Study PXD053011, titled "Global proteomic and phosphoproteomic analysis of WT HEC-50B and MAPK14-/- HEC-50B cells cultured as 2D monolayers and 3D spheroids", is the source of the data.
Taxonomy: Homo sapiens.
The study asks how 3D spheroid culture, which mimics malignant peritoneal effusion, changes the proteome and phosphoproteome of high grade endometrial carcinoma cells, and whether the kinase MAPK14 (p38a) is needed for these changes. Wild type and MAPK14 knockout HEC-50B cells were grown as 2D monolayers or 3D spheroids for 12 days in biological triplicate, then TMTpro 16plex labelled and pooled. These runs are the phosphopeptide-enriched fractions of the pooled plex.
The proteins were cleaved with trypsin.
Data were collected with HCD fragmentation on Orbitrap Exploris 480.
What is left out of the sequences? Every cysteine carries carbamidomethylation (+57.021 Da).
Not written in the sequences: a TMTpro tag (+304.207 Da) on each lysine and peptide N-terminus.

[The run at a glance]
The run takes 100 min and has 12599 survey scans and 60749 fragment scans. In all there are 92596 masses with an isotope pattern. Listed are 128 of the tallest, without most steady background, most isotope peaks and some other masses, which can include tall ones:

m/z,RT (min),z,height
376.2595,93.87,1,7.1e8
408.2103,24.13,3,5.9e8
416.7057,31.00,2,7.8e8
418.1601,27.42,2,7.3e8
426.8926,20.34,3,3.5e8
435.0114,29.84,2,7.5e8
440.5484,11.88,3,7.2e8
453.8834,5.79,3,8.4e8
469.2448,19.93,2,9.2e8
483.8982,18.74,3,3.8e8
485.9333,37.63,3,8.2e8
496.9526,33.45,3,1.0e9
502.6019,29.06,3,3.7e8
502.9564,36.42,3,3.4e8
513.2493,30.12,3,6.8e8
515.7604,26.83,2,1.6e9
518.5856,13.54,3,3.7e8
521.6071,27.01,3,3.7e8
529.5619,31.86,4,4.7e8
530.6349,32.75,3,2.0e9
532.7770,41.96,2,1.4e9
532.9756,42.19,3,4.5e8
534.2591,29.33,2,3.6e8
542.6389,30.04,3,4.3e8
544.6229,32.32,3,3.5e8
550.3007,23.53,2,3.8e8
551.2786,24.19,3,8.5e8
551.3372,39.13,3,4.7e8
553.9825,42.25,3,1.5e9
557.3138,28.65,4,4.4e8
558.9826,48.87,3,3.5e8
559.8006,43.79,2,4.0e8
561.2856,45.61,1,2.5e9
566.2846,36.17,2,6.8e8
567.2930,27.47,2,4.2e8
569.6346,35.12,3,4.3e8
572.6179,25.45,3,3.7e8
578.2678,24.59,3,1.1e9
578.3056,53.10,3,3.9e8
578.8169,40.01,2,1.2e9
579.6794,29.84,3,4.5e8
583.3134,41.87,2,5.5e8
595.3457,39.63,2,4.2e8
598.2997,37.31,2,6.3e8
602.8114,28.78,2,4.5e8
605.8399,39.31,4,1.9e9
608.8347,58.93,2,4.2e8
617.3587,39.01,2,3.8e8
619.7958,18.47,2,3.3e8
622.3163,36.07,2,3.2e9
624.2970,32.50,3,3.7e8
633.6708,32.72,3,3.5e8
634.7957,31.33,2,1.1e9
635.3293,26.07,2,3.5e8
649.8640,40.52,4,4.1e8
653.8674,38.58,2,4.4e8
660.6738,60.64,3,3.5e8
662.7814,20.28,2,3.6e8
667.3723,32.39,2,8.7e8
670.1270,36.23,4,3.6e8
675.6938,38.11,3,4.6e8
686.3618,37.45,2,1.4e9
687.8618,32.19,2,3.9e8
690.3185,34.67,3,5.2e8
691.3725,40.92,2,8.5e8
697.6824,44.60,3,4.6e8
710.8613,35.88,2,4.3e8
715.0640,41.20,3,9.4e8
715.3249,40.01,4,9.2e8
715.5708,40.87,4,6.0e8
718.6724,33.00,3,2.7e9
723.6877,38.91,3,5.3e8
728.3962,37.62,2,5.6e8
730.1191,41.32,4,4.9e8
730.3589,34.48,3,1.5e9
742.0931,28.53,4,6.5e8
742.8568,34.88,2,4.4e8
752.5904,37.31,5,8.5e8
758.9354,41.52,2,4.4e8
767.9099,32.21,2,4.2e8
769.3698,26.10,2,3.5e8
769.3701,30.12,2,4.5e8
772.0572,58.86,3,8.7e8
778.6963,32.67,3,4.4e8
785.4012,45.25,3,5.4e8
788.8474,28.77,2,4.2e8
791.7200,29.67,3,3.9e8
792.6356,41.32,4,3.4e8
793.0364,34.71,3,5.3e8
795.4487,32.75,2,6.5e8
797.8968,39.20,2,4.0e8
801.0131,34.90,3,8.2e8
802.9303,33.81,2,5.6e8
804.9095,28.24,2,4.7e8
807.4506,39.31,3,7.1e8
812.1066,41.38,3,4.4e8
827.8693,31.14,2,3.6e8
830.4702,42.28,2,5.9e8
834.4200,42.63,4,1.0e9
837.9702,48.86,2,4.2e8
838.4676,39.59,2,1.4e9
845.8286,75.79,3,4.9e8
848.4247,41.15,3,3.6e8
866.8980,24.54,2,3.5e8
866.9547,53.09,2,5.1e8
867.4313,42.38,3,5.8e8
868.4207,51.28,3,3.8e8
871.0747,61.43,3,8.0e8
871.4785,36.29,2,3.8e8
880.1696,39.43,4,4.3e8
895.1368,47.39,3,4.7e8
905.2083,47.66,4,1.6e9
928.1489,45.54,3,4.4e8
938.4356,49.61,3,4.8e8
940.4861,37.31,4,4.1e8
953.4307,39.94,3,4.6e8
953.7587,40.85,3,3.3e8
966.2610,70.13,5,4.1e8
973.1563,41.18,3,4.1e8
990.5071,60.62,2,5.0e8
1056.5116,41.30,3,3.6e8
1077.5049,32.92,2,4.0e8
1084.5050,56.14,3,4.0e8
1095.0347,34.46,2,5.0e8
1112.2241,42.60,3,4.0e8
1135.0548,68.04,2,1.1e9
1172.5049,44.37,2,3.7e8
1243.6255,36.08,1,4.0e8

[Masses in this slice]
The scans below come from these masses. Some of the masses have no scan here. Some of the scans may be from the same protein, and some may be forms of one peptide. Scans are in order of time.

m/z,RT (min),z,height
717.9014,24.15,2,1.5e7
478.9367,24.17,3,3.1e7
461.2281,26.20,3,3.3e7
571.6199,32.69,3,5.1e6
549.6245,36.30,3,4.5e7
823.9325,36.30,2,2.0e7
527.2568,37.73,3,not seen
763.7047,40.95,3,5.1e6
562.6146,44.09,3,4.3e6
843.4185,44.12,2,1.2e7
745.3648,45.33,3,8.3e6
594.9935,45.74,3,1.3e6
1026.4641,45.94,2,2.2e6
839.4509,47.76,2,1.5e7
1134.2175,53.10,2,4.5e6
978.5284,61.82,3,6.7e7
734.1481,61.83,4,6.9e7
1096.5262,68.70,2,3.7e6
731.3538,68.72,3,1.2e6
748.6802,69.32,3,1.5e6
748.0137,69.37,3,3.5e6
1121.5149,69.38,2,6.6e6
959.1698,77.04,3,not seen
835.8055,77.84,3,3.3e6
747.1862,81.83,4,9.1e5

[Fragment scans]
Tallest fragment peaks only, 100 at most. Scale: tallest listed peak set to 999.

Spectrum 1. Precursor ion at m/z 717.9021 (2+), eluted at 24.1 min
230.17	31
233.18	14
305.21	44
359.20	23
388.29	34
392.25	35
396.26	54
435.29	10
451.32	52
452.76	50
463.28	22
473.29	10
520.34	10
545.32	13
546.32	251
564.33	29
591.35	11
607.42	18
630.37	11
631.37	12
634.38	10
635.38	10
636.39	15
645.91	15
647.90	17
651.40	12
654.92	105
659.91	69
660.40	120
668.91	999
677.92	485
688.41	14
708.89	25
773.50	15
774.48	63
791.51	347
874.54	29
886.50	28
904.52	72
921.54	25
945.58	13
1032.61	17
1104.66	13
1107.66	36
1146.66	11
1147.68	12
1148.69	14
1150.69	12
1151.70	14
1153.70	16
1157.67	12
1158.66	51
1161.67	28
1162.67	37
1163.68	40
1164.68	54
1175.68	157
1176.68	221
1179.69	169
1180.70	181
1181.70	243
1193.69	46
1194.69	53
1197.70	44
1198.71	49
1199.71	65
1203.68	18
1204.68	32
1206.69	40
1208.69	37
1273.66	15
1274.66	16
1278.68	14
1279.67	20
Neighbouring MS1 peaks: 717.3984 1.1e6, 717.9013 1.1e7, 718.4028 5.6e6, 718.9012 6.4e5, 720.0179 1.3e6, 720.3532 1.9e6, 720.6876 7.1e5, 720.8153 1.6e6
Marked peaks: 451.32 [y1] | 607.42 [y2] | 791.51 [y4] | 396.26 [y4(2+)] | 392.25 [b1] | 463.28 [b2] | 773.50 [y4-H2O] | 774.48 [y4-NH3] | 874.54 [y5-H3PO4] | 945.58 [y6-H3PO4] | 473.29 [y6-H3PO4(2+)] | 546.32 [b3-H3PO4] | 886.50 [b6-H3PO4] | 435.29 [a2] | 668.91 [p-H3PO4(2+)] | 708.89 [p-H2O(2+)] | 305.21 [tag ion]
Putative peptide: SAT[+79.9663]PSRK
ID confidence: confident, 99%

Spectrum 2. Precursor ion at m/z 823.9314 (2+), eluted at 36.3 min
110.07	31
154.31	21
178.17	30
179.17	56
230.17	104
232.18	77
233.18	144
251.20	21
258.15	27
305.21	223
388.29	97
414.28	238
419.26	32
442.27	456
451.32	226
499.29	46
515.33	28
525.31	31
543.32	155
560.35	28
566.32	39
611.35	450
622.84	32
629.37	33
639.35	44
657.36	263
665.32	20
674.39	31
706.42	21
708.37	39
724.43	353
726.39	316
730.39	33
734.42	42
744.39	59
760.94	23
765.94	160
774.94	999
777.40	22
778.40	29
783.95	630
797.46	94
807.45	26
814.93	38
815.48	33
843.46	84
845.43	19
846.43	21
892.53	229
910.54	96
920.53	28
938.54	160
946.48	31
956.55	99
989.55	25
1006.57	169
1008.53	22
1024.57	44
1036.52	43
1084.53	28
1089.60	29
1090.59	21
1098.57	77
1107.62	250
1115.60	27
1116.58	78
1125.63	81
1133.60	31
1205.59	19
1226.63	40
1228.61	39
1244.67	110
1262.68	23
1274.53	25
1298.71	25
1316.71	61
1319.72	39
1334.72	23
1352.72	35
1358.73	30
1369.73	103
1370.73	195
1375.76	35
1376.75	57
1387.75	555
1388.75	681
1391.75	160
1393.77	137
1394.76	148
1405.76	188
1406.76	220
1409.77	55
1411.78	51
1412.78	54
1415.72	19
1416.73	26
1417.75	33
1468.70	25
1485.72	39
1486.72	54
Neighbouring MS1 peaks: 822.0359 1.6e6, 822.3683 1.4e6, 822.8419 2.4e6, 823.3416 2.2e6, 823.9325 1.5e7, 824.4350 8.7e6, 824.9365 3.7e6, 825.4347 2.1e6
Marked peaks: 451.32 [y1] | 611.35 [y2] | 724.43 [y3] | 1205.59 [y7] | 442.27 [b1] | 543.32 [b2] | 657.36 [b3] | 1036.52 [b6] | 706.42 [y3-H2O] | 892.53 [y5-H3PO4] | 1006.57 [y6-H3PO4] | 1107.62 [y7-H3PO4] | 525.31 [b2-H2O] | 639.35 [b3-H2O] | 726.39 [b4-H3PO4] | 938.54 [b6-H3PO4] | 1098.57 [b7-H3PO4] | 414.28 [a1] | 515.33 [a2] | 629.37 [a3] | 1008.53 [a6] | 774.94 [p-H3PO4(2+)] | 814.93 [p-H2O(2+)] | 110.07 [immonium H] | 305.21 [tag ion]
Putative peptide: HTNS[+79.9663]VICK
ID confidence: confident, 99%

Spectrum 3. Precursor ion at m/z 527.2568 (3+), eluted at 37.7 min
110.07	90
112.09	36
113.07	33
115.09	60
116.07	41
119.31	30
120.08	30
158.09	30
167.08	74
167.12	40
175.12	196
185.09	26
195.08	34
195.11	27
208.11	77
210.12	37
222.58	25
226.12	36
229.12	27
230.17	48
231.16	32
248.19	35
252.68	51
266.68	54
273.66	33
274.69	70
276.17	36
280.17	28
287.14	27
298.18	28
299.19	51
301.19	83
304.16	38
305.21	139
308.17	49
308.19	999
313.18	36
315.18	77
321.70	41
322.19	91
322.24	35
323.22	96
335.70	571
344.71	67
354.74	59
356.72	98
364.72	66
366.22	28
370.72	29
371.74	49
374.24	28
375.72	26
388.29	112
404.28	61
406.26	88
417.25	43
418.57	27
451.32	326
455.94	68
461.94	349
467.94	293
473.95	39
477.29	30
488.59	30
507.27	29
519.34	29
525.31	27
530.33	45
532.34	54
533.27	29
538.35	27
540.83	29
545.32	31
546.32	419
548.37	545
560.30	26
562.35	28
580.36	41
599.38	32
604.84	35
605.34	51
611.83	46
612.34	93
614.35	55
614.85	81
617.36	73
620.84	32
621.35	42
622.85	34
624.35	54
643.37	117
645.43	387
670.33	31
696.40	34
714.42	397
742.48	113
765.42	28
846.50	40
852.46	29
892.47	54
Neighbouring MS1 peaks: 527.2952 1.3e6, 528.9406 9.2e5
Marked peaks: 175.12 [y1] | 304.16 [y2] | 417.25 [y3] | 530.33 [y4] | 617.36 [y5] | 714.42 [y6] | 231.16 [b1(2+)] | 266.68 [b2(2+)] | 158.09 [y1-NH3] | 287.14 [y2-NH3] | 696.40 [y6-H2O] | 301.19 [b3-H3PO4(2+)] | 533.27 [b7-H3PO4(2+)] | 112.09 [immonium R-NH3] | 305.21 [tag ion]
Putative peptide: RAS[+79.9663]S[+79.9663]PSLIER
ID confidence: probable, 90%

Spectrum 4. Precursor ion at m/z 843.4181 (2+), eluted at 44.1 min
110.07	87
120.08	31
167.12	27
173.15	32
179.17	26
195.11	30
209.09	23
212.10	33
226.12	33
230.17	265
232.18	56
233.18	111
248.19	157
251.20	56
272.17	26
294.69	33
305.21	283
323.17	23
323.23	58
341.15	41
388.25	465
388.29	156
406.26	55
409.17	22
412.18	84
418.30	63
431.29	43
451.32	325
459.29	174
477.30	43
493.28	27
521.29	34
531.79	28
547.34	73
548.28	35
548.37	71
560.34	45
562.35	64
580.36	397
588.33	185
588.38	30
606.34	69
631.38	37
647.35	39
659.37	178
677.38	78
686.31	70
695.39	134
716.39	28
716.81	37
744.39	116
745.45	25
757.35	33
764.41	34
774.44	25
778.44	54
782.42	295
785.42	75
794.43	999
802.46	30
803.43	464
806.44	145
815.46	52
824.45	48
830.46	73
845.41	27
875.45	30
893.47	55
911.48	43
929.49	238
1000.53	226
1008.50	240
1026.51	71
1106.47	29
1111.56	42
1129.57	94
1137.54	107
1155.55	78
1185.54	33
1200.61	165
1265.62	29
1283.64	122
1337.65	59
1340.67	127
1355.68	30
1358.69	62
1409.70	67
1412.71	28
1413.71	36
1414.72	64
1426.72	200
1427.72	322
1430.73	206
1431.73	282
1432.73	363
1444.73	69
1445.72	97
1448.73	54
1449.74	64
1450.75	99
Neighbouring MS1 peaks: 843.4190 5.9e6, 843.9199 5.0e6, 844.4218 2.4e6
Marked peaks: 451.32 [y1] | 580.36 [y2] | 695.39 [y3] | 782.42 [y4] | 929.49 [y5] | 1000.53 [y6] | 1129.57 [y7] | 1200.61 [y8] | 686.31 [b3] | 757.35 [b4] | 1106.47 [b7] | 562.35 [y2-H2O] | 677.38 [y3-H2O] | 764.41 [y4-H2O] | 911.48 [y5-H2O] | 1111.56 [y7-H2O] | 459.29 [b2-H3PO4] | 588.33 [b3-H3PO4] | 659.37 [b4-H3PO4] | 806.44 [b5-H3PO4] | 893.47 [b6-H3PO4] | 1008.50 [b7-H3PO4] | 1137.54 [b8-H3PO4] | 794.43 [p-H3PO4(2+)] | 120.08 [immonium F] | 305.21 [tag ion]
Putative peptide: T[+79.9663]AEAFSDEK
ID confidence: confident, 99%

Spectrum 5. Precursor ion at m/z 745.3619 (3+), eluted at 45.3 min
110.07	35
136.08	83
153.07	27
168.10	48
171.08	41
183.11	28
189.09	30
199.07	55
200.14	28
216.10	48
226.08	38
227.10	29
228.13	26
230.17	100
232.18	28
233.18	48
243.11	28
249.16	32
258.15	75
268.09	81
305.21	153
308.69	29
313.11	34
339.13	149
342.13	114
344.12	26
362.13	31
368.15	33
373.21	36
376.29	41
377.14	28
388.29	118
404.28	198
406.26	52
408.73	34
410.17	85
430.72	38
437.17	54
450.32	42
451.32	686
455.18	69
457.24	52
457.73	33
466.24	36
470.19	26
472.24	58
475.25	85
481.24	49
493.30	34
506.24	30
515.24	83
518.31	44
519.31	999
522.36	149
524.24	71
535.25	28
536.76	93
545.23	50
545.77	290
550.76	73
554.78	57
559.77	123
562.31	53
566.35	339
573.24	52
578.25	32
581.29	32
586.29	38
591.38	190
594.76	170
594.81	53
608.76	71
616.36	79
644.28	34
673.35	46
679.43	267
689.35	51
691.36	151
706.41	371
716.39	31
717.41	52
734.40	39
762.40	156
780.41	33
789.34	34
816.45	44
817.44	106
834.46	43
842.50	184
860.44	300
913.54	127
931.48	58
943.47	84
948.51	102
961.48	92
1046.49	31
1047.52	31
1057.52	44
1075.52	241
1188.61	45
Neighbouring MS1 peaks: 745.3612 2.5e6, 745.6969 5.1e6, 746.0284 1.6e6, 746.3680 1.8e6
Marked peaks: 451.32 [y1] | 522.36 [y2] | 689.35 [y3] | 1046.49 [y6] | 404.28 [b1] | 519.31 [b2] | 616.36 [b3] | 961.48 [b6] | 1075.52 [b7] | 1188.61 [b8] | 591.38 [y3-H3PO4] | 706.41 [y4-H3PO4] | 834.46 [y5-H3PO4] | 948.51 [y6-H3PO4] | 943.47 [b6-H2O] | 1057.52 [b7-H2O] | 376.29 [a1] | 200.14 [int(NL-CO)] | 216.10 [int(TN)] | 227.10 [int(PE)] | 228.13 [int(NL)] | 243.11 [int(NQ)] | 342.13 [int(DPE)] | 305.21 [tag ion]
Putative peptide: VDPEDTNLNQDS[+79.9663]AK
ID confidence: probable, 90%

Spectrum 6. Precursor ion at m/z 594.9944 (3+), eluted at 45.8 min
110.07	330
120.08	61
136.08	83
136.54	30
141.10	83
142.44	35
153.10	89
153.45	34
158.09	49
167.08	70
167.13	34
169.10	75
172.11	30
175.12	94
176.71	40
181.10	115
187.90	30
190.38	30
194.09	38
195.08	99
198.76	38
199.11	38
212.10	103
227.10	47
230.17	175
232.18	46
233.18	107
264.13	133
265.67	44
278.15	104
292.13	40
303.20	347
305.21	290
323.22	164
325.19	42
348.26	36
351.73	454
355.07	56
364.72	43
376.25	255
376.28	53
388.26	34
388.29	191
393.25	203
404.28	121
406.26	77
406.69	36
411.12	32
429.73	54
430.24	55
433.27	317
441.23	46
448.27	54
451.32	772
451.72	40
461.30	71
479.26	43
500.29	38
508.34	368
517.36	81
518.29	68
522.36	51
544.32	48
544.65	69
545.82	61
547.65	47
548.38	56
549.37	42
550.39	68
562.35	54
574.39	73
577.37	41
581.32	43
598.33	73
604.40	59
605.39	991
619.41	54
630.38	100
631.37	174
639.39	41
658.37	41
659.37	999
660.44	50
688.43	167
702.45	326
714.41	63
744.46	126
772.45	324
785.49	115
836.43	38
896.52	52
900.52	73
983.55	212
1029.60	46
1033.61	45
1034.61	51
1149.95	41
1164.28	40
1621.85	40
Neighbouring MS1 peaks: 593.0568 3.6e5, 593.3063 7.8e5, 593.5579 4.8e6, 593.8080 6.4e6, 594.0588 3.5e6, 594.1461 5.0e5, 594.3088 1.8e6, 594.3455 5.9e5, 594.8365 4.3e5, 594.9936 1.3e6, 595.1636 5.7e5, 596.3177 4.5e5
Marked peaks: 451.32 [y1] | 508.34 [y2] | 605.39 [y3] | 303.20 [y3(2+)] | 702.45 [y4] | 351.73 [y4(2+)] | 376.25 [b1] | 433.27 [b2] | 659.37 [b4] | 772.45 [b5] | 900.52 [b6] | 785.49 [y5-H3PO4] | 393.25 [y5-H3PO4(2+)] | 983.55 [b7-H3PO4] | 348.26 [a1] | 631.37 [a4] | 744.46 [a5] | 199.11 [int(PE-CO)] | 227.10 [int(PE)] | 305.21 [tag ion]
Putative peptide: AGPELQT[+79.9663]PPGK
ID confidence: confident, 99%

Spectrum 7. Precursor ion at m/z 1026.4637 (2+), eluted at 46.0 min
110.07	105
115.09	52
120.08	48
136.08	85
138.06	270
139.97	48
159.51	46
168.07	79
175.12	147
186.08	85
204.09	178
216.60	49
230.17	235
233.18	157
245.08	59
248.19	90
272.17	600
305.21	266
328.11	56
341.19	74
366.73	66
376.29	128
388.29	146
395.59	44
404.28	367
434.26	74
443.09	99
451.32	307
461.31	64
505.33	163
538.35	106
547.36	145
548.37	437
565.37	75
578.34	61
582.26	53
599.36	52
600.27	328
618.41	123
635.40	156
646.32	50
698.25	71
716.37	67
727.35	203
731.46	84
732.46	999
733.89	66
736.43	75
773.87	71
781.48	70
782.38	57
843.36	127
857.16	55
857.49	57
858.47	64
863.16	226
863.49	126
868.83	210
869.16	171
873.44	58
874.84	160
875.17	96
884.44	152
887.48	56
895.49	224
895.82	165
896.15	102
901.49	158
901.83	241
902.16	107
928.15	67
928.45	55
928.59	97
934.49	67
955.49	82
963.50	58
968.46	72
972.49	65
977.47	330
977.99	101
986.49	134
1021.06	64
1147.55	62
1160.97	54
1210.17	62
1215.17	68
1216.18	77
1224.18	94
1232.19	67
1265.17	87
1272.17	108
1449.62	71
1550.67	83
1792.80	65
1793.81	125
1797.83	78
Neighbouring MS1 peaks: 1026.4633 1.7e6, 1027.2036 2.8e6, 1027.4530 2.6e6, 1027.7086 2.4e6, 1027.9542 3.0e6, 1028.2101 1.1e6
Marked peaks: 175.12 [y1] | 272.17 [y2] | 698.25 [y6] | 404.28 [b1] | 505.33 [b2] | 618.41 [b3] | 781.48 [b4] | 341.19 [y3-H3PO4] | 600.27 [y6-H3PO4] | 843.36 [y8-H3PO4] | 1449.62 [y13-H3PO4] | 1550.67 [y14-H3PO4] | 376.29 [a1] | 977.47 [p-H3PO4(2+)] | 136.08 [immonium Y] | 305.21 [tag ion]
Putative peptide: VTLYNTDQDGSDS[+79.9663]PR
ID confidence: confident, 98%

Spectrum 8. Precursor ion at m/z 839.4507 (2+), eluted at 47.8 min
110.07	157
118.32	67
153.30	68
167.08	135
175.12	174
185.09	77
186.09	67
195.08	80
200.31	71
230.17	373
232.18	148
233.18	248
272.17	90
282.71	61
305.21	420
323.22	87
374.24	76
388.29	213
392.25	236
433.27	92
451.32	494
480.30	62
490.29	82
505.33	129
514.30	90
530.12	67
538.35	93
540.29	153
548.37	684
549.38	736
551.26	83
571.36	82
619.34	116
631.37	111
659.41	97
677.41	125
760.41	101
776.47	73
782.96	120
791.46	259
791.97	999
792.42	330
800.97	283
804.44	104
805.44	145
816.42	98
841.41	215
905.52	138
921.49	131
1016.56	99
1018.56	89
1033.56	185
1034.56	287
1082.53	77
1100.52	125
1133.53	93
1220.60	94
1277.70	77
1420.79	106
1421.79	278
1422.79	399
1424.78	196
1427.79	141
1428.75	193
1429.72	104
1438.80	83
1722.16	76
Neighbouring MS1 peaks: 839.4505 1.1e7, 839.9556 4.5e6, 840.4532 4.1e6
Marked peaks: 451.32 [y1] | 548.37 [y2] | 677.41 [y3] | 905.52 [y5] | 392.25 [b1] | 505.33 [b2] | 659.41 [y3-H2O] | 804.44 [b5-H3PO4] | 305.21 [tag ion]
Putative peptide: SLS[+79.9663]TEVEPK
ID confidence: possible, 55%
Alternatives: SLST[+79.9663]EVEPK - possible, 45%

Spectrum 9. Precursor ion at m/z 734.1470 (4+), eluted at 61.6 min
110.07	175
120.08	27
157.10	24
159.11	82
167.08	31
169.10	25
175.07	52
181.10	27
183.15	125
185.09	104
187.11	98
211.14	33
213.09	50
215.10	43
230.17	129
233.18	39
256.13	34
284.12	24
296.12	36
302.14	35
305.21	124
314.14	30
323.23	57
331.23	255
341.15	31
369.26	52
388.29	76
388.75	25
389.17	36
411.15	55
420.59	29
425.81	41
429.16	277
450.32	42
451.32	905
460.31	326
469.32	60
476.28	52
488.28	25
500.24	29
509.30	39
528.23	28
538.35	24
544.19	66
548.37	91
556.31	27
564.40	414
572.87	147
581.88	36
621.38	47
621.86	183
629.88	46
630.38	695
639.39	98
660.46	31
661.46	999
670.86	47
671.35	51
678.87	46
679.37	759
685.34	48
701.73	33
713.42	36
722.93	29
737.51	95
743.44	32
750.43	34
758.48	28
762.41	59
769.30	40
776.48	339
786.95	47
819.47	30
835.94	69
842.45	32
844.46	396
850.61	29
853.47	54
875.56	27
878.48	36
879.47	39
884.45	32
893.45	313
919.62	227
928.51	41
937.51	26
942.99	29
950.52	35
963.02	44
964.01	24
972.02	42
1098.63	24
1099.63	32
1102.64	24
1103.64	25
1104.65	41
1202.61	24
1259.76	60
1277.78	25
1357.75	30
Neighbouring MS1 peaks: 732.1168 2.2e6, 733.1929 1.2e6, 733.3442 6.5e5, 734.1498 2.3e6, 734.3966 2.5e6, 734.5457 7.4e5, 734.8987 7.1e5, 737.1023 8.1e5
Marked peaks: 451.32 [y1] | 564.40 [y2] | 661.46 [y3] | 331.23 [y3(2+)] | 776.48 [y4] | 388.75 [y4(2+)] | 875.56 [y5] | 737.51 [b1] | 369.26 [b1(2+)] | 850.61 [b2] | 425.81 [b2(2+)] | 509.30 [b3(2+)] | 621.86 [b5(2+)] | 1357.75 [b6] | 679.37 [b6(2+)] | 835.94 [b9(2+)] | 893.45 [b10(2+)] | 942.99 [b11(2+)] | 758.48 [y4-H2O] | 919.62 [b3-H3PO4] | 460.31 [b3-H3PO4(2+)] | 572.87 [b5-H3PO4(2+)] | 1259.76 [b6-H3PO4] | 630.38 [b6-H3PO4(2+)] | 670.86 [b6-NH3(2+)] | 762.41 [b8-H2O(2+)] | 786.95 [b9-H3PO4(2+)] | 844.46 [b10-H3PO4(2+)] | 884.45 [b10-H2O(2+)] | 937.51 [b12-H3PO4(2+)] | 157.10 [int(PS-CO)] | 159.11 [int(VS-CO)] | 167.08 [int(PS-H2O)] | 169.10 [int(VS-H2O)] | 175.07 [int(SS)] | 183.15 [int(PL-CO)] | 185.09 [int(PS)] | 187.11 [int(VS)] | 211.14 [int(PL)] | 213.09 [int(DP)] | 215.10 [int(DV)] | 284.12 [int(DVS-H2O)] | 296.12 [int(PSE-H2O)] | 302.14 [int(DVS)] | 314.14 [int(PSE)] | 341.15 [int(PQD)] | 389.17 [int(DVSS)] | 429.16 [int(DPSE)] | 528.23 [int(PSEDV)] | 305.21 [tag ion]
Putative peptide: KLS[+79.9663]PQDPSEDVSSVDPLK
ID confidence: confident, 99%

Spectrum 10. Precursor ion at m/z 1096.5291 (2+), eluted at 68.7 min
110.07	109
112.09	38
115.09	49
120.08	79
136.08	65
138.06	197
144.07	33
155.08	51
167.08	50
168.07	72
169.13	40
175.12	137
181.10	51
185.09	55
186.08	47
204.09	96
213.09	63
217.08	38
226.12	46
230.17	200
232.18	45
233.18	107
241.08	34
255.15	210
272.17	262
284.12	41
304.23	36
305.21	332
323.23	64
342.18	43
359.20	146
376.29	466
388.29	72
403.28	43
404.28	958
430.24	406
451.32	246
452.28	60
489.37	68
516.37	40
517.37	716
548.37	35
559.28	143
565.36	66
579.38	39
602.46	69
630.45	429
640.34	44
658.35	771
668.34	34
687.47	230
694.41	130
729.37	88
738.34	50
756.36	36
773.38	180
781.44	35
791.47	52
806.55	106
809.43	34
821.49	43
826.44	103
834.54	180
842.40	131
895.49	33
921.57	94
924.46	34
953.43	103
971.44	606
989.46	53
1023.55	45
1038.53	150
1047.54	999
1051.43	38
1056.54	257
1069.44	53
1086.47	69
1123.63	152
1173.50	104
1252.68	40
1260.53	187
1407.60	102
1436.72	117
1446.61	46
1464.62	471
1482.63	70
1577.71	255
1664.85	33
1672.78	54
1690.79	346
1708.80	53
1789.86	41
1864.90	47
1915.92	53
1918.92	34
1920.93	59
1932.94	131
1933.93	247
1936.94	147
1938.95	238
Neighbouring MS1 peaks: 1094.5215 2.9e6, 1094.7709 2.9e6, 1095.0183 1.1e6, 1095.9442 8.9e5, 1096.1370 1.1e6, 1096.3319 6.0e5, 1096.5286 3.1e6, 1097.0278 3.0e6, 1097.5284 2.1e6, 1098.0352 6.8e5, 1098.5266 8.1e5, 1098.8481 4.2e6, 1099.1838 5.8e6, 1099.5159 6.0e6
Marked peaks: 175.12 [y1] | 272.17 [y2] | 359.20 [y3] | 430.24 [y4] | 559.28 [y5] | 658.35 [y6] | 773.38 [y7] | 404.28 [b1] | 517.37 [b2] | 630.45 [b3] | 687.47 [b4] | 834.54 [b5] | 921.57 [b6] | 1123.63 [b8] | 1252.68 [b9] | 255.15 [y2-NH3] | 342.18 [y3-NH3] | 640.34 [y6-H2O] | 756.36 [y7-NH3] | 842.40 [y8-H3PO4] | 971.44 [y9-H3PO4] | 1086.47 [y10-H3PO4] | 1173.50 [y11-H3PO4] | 1260.53 [y12-H3PO4] | 1407.60 [y13-H3PO4] | 1464.62 [y14-H3PO4] | 1577.71 [y15-H3PO4] | 1690.79 [y16-H3PO4] | 1436.72 [b11-H3PO4] | 1664.85 [b13-H3PO4] | 376.29 [a1] | 489.37 [a2] | 602.46 [a3] | 806.55 [a5] | 1047.54 [p-H3PO4(2+)] | 167.08 [int(SP-H2O)] | 185.09 [int(SP)] | 112.09 [immonium R-NH3] | 120.08 [immonium F] | 305.21 [tag ion]
Putative peptide: VLLGFSSDES[+79.9663]DVEASPR
ID confidence: confident, 99%

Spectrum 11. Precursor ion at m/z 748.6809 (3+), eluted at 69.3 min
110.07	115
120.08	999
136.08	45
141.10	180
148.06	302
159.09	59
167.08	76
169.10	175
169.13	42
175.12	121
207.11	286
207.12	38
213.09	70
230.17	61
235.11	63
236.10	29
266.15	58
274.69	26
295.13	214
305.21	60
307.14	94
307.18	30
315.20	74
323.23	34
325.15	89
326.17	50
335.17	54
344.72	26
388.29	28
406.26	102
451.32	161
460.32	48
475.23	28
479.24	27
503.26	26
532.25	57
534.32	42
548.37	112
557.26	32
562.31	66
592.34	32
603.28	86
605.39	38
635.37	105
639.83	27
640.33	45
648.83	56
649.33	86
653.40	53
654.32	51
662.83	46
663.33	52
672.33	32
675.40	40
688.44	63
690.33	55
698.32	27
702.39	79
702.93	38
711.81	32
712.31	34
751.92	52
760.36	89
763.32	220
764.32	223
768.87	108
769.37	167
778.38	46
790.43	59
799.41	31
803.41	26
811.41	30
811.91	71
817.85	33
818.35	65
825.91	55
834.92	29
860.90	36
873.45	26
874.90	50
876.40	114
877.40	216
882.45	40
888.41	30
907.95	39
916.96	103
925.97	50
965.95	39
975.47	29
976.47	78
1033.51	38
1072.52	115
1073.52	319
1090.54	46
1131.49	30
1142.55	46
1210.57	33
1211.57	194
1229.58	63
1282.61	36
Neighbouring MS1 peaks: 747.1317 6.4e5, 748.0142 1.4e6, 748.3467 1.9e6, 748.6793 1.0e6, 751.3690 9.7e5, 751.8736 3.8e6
Marked peaks: 148.06 [y1] | 295.13 [y2] | 479.24 [y8(2+)] | 406.26 [b1] | 888.41 [b5] | 1131.49 [b7] | 711.81 [b10(2+)] | 817.85 [b12(2+)] | 562.31 [b3-H3PO4] | 675.40 [b4-H3PO4] | 790.43 [b5-H3PO4] | 1033.51 [b7-H3PO4] | 1090.54 [b8-H3PO4] | 662.83 [b10-H3PO4(2+)] | 768.87 [b12-H3PO4(2+)] | 326.17 [int(PDL)] | 110.07 [immonium H] | 120.08 [immonium F] | 305.21 [tag ion] | 663.33 [b10-H3PO4(2+) M+1] | 712.31 [b10(2+) M+1] | 769.37 [b12-H3PO4(2+) M+1] | 818.35 [b12(2+) M+1]
Putative peptide: TSS[+79.9663]LDNEGPHPDLLSFE at M+2
ID confidence: possible, 55%
Alternatives: TS[+79.9663]SLDNEGPHPDLLSFE at M+2 - possible, 40%

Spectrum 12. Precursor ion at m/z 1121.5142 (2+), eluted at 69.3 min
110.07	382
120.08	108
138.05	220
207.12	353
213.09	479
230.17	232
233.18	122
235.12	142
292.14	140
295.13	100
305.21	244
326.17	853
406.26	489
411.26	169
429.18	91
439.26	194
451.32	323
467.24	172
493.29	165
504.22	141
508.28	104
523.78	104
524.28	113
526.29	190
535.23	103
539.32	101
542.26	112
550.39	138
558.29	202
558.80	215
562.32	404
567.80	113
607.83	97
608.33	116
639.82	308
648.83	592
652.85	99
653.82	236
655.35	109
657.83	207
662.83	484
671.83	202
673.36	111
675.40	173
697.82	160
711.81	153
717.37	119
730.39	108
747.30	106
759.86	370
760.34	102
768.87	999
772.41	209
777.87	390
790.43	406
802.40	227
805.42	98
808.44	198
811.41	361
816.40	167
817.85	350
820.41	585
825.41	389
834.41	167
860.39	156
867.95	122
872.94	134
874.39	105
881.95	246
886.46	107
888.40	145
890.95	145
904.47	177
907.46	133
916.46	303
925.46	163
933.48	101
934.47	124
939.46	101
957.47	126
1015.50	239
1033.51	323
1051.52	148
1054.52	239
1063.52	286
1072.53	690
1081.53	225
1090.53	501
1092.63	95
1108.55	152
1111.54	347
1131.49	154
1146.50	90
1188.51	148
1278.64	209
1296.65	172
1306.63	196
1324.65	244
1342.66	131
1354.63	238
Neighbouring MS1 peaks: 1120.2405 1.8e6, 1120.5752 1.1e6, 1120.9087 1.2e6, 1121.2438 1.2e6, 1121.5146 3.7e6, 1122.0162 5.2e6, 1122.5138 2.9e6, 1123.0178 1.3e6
Marked peaks: 295.13 [y2] | 608.33 [y5] | 820.41 [y7] | 957.47 [y8] | 1054.52 [y9] | 1111.54 [y10] | 1354.63 [y12] | 406.26 [b1] | 493.29 [b2] | 888.40 [b5] | 1131.49 [b7] | 1188.51 [b8] | 711.81 [b10(2+)] | 760.34 [b11(2+)] | 817.85 [b12(2+)] | 874.39 [b13(2+)] | 802.40 [y7-H2O] | 939.46 [y8-H2O] | 562.32 [b3-H3PO4] | 675.40 [b4-H3PO4] | 790.43 [b5-H3PO4] | 904.47 [b6-H3PO4] | 1033.51 [b7-H3PO4] | 1090.53 [b8-H3PO4] | 1324.65 [b10-H3PO4] | 662.83 [b10-H3PO4(2+)] | 768.87 [b12-H3PO4(2+)] | 825.41 [b13-H3PO4(2+)] | 881.95 [b14-H3PO4(2+)] | 925.46 [b15-H3PO4(2+)] | 1072.53 [p-H3PO4(2+)] | 207.12 [int(PH-CO)] | 213.09 [int(PD)] | 235.12 [int(PH)] | 292.14 [int(GPH)] | 326.17 [int(PDL)] | 439.26 [int(PDLL)] | 526.29 [int(PDLLS)] | 110.07 [immonium H] | 120.08 [immonium F] | 305.21 [tag ion]
Putative peptide: TSS[+79.9663]LDNEGPHPDLLSFE
ID confidence: confident, 98%

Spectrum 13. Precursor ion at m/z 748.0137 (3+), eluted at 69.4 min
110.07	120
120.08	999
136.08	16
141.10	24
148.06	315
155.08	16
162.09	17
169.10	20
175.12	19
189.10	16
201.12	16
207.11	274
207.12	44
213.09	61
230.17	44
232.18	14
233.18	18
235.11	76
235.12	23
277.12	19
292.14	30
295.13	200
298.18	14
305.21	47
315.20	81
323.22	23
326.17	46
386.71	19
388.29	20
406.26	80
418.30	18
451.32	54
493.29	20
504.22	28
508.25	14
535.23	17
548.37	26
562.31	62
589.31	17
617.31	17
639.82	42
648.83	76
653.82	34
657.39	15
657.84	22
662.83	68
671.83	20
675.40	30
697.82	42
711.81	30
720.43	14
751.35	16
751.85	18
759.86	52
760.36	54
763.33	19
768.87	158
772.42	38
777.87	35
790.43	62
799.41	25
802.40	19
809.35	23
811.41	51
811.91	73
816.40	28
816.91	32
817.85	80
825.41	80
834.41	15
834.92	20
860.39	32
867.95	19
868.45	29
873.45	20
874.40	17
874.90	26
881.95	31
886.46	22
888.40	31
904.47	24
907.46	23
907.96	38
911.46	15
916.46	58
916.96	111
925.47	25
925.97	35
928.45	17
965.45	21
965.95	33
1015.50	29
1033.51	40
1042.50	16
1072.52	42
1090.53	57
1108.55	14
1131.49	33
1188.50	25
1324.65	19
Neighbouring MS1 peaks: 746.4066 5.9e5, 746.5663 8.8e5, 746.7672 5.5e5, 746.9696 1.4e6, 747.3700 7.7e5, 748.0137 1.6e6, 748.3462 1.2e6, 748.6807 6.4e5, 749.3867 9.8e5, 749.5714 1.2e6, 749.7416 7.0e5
The same neutral mass as scan 12, in a different charge state and at about the same time. Recurring here: scan 12's b2, b5, b7, b8, b10(2+), b12(2+), b13(2+) and y2.
Marked peaks: 148.06 [y1] | 295.13 [y2] | 406.26 [b1] | 493.29 [b2] | 888.40 [b5] | 1131.49 [b7] | 1188.50 [b8] | 711.81 [b10(2+)] | 817.85 [b12(2+)] | 874.40 [b13(2+)] | 277.12 [y2-H2O] | 802.40 [y7-H2O] | 562.31 [b3-H3PO4] | 675.40 [b4-H3PO4] | 790.43 [b5-H3PO4] | 904.47 [b6-H3PO4] | 1033.51 [b7-H3PO4] | 1090.53 [b8-H3PO4] | 1324.65 [b10-H3PO4] | 662.83 [b10-H3PO4(2+)] | 768.87 [b12-H3PO4(2+)] | 809.35 [b12-NH3(2+)] | 825.41 [b13-H3PO4(2+)] | 881.95 [b14-H3PO4(2+)] | 925.47 [b15-H3PO4(2+)] | 965.45 [b15-H2O(2+)] | 965.95 [b15-NH3(2+)] | 155.08 [int(GP)] | 201.12 [int(LS)] | 207.11 [int(SF-CO)] | 207.12 [int(PH-CO)] | 213.09 [int(PD)] | 235.11 [int(SF)] | 235.12 [int(PH)] | 292.14 [int(GPH)] | 326.17 [int(PDL)] | 110.07 [immonium H] | 120.08 [immonium F] | 305.21 [tag ion] | 874.90 [b13(2+) M+1] | 925.97 [b15-H3PO4(2+) M+1]
Putative peptide: TSS[+79.9663]LDNEGPHPDLLSFE
ID confidence: probable, 95%

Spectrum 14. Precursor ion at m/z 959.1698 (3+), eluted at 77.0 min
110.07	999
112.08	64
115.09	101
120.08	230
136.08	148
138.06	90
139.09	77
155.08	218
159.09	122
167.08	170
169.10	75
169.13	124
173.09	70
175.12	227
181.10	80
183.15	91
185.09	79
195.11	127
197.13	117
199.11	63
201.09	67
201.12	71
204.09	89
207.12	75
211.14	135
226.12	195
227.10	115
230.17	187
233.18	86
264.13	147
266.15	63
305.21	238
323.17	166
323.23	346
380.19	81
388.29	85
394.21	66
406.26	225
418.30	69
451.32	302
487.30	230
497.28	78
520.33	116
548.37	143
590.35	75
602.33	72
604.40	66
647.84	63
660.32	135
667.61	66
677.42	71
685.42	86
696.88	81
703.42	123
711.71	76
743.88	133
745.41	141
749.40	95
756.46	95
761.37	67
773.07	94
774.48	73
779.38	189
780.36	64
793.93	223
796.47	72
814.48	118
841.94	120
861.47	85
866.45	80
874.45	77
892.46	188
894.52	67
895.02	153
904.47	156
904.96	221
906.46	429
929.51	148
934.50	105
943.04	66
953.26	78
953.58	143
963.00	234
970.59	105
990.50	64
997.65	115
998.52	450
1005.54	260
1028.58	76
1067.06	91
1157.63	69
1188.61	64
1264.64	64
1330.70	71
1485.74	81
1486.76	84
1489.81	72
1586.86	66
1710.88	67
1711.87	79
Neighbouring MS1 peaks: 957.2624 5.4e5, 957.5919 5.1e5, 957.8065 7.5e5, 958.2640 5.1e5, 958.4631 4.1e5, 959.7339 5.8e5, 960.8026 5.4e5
Marked peaks: 175.12 [y1] | 487.30 [y4] | 602.33 [y5] | 814.48 [y7] | 929.51 [y8] | 1028.58 [y9] | 1157.63 [y10] | 1485.74 [y13] | 1710.88 [y15] | 904.47 [y16(2+)] | 406.26 [b1] | 590.35 [b3] | 774.48 [b5] | 796.47 [y7-H2O] | 685.42 [b4-H2O] | 756.46 [b5-H2O] | 970.59 [b7-H3PO4] | 305.21 [tag ion] | 904.96 [y16(2+) M+1] | 1711.87 [y15 M+1]
Putative peptide: TPSLALT[+79.9663]PPQAEQEVDVLDVNVR
ID confidence: probable, 90%

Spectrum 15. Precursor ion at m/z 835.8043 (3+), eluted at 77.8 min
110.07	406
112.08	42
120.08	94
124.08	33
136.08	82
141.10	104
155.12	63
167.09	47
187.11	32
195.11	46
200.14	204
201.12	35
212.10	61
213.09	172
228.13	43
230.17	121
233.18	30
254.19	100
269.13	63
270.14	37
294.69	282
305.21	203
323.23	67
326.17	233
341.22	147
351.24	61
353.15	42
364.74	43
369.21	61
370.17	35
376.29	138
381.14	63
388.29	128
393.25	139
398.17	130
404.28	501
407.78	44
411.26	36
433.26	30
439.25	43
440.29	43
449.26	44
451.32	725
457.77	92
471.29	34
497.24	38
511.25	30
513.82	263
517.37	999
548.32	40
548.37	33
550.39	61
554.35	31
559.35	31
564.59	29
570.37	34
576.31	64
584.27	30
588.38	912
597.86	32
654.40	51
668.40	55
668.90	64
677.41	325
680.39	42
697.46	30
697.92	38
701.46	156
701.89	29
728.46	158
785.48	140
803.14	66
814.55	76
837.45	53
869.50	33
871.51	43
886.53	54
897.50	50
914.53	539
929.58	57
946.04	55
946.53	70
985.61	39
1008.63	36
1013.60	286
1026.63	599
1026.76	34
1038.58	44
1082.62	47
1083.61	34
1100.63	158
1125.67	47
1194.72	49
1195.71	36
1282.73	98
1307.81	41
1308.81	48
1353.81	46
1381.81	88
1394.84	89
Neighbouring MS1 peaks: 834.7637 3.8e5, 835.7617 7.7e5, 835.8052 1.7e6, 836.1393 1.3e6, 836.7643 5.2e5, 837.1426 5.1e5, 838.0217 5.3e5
Marked peaks: 451.32 [y1] | 588.38 [y2] | 294.69 [y2(2+)] | 701.46 [y3] | 351.24 [y3(2+)] | 814.55 [y4] | 407.78 [y4(2+)] | 929.58 [y5] | 1026.63 [y6] | 513.82 [y6(2+)] | 404.28 [b1] | 517.37 [b2] | 728.46 [b4] | 785.48 [b5] | 914.53 [b6] | 1013.60 [b7] | 1100.63 [b8] | 570.37 [y2-H2O] | 554.35 [y7-H2O(2+)] | 1194.72 [y8-H3PO4] | 597.86 [y8-H3PO4(2+)] | 1307.81 [y9-H3PO4] | 654.40 [y9-H3PO4(2+)] | 1394.84 [y10-H3PO4] | 697.92 [y10-H3PO4(2+)] | 946.04 [y15-H3PO4(2+)] | 897.50 [b6-NH3] | 1082.62 [b8-H2O] | 1083.61 [b8-NH3] | 1195.71 [b9-H2O] | 1282.73 [b10-H3PO4] | 1381.81 [b11-H3PO4] | 376.29 [a1] | 886.53 [a6] | 985.61 [a7] | 803.14 [p-H3PO4(3+)] | 187.11 [int(VS)] | 201.12 [int(SL)] | 212.10 [int(PN)] | 213.09 [int(PD)] | 269.13 [int(PNG)] | 326.17 [int(PDL)] | 398.17 [int(PNGE)] | 439.25 [int(PDLI)] | 497.24 [int(PNGEV)] | 576.31 [int(PDLIH)] | 584.27 [int(PNGEVS)] | 110.07 [immonium H] | 305.21 [tag ion] | 946.53 [y15-H3PO4(2+) M+1] | 1308.81 [y9-H3PO4 M+1]
Putative peptide: VLPNGEVSLS[+79.9663]VPDLIHK
ID confidence: confident, 99%

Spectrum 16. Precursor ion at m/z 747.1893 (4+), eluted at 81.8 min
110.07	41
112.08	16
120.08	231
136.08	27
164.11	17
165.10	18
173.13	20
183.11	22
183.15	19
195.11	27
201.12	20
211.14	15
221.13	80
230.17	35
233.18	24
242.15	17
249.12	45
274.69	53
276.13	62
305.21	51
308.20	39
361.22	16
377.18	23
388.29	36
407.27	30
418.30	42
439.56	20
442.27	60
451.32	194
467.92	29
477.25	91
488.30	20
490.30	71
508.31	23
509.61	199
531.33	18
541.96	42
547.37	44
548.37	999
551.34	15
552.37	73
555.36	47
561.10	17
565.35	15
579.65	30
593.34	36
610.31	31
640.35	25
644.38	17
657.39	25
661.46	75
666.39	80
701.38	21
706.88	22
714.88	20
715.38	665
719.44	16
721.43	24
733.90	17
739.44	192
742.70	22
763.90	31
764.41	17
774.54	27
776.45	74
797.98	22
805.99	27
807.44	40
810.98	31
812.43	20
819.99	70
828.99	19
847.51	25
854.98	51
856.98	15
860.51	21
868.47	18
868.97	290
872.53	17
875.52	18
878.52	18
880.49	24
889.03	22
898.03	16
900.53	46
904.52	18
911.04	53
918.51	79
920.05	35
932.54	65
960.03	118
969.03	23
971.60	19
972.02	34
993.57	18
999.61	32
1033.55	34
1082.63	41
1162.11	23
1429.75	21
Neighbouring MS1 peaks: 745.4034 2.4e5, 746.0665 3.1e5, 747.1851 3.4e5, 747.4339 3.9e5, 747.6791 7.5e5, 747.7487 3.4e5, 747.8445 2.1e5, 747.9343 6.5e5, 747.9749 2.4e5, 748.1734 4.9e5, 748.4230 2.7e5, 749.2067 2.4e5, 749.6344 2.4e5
Marked peaks: 451.32 [y1] | 548.37 [y2] | 274.69 [y2(2+)] | 661.46 [y3] | 774.54 [y4] | 442.27 [b1] | 555.36 [b2] | 610.31 [b7(2+)] | 439.56 [b8(3+)] | 1429.75 [b9] | 715.38 [b9(2+)] | 477.25 [b9(3+)] | 509.61 [b10(3+)] | 812.43 [b11(2+)] | 541.96 [b11(3+)] | 868.97 [b12(2+)] | 579.65 [b12(3+)] | 918.51 [b13(2+)] | 969.03 [b14(2+)] | 739.44 [b4-H3PO4] | 666.39 [b9-H3PO4(2+)] | 819.99 [b12-H3PO4(2+)] | 920.05 [b14-H3PO4(2+)] | 960.03 [b14-H2O(2+)] | 993.57 [b15-H3PO4(2+)] | 173.13 [int(VT-CO)] | 183.11 [int(VT-H2O)] | 183.15 [int(PL-CO)] | 195.11 [int(PP)] | 201.12 [int(VT)] | 211.14 [int(PL)] | 221.13 [int(TF-CO)] | 242.15 [int(QL)] | 249.12 [int(TF)] | 276.13 [int(FQ)] | 308.20 [int(PLP)] | 377.18 [int(TFQ)] | 407.27 [int(PPIV)] | 508.31 [int(PPIVT)] | 593.34 [int(PREPL)] | 110.07 [immonium H] | 120.08 [immonium F] | 305.21 [tag ion]
Putative peptide: HITT[+79.9663]PREPLPPIVTFQLIPK
ID confidence: likely, 75%
Alternatives: HIT[+79.9663]TPREPLPPIVTFQLIPK - unlikely, 15%

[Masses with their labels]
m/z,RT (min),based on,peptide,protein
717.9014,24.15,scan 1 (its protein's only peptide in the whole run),SAT[+79.9663]PSRK,RANGAP1 (rests on one peptide)
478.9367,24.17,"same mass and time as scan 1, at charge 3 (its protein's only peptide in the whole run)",SAT[+79.9663]PSRK,RANGAP1 (rests on one peptide)
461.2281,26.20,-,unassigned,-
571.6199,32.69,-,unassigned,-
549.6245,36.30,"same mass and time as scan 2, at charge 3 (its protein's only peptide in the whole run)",HTNS[+79.9663]VICK,SPRY4 (rests on one peptide)
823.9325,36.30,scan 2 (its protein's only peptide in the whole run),HTNS[+79.9663]VICK,SPRY4 (rests on one peptide)
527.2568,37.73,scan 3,RAS[+79.9663]S[+79.9663]PSLIER,C1orf226
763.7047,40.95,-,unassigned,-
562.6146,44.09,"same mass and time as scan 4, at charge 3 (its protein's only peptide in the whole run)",T[+79.9663]AEAFSDEK,TRMT5 (rests on one peptide)
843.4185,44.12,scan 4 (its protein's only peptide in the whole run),T[+79.9663]AEAFSDEK,TRMT5 (rests on one peptide)
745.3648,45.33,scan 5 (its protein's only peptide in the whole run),VDPEDTNLNQDS[+79.9663]AK,DNAJC21 (rests on one peptide)
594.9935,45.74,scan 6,AGPELQT[+79.9663]PPGK,LEMD3
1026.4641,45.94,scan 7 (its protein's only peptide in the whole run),VTLYNTDQDGSDS[+79.9663]PR,FOXJ3 (rests on one peptide)
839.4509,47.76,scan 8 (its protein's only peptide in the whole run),SLS[+79.9663]TEVEPK (site uncertain),TEX2 (rests on one peptide)
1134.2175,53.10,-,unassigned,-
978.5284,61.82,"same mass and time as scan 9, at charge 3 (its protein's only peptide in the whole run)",KLS[+79.9663]PQDPSEDVSSVDPLK,HS1BP3 (rests on one peptide)
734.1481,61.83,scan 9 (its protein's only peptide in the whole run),KLS[+79.9663]PQDPSEDVSSVDPLK,HS1BP3 (rests on one peptide)
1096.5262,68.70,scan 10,VLLGFSSDES[+79.9663]DVEASPR,LEMD3
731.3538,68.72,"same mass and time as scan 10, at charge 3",VLLGFSSDES[+79.9663]DVEASPR,LEMD3
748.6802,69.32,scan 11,TSS[+79.9663]LDNEGPHPDLLSFE at M+2 (site uncertain),C1orf226
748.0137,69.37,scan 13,TSS[+79.9663]LDNEGPHPDLLSFE,C1orf226
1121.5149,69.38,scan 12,TSS[+79.9663]LDNEGPHPDLLSFE,C1orf226
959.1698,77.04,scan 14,TPSLALT[+79.9663]PPQAEQEVDVLDVNVR,NOTCH2
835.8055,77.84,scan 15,VLPNGEVSLS[+79.9663]VPDLIHK,C1orf226
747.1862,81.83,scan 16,HITT[+79.9663]PREPLPPIVTFQLIPK (site uncertain),NOTCH2

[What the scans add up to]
- Scans 3, 11, 12, 13 and 15: 3 peptides of Uncharacterized protein C1orf226 (C1orf226, A1L170). These scans cover residues 189-205, 220-229 and 256-272 of its 272 residues.
- Scans 6 and 10: 2 peptides of Inner nuclear membrane protein Man1 (LEMD3, Q9Y2U8). These scans cover residues 135-151 and 203-213 of its 911 residues.
- Scans 14 and 16: 2 peptides of Neurogenic locus notch homolog protein 2 (NOTCH2, Q04721). These scans cover residues 1802-1824 and 2293-2312 of its 2471 residues.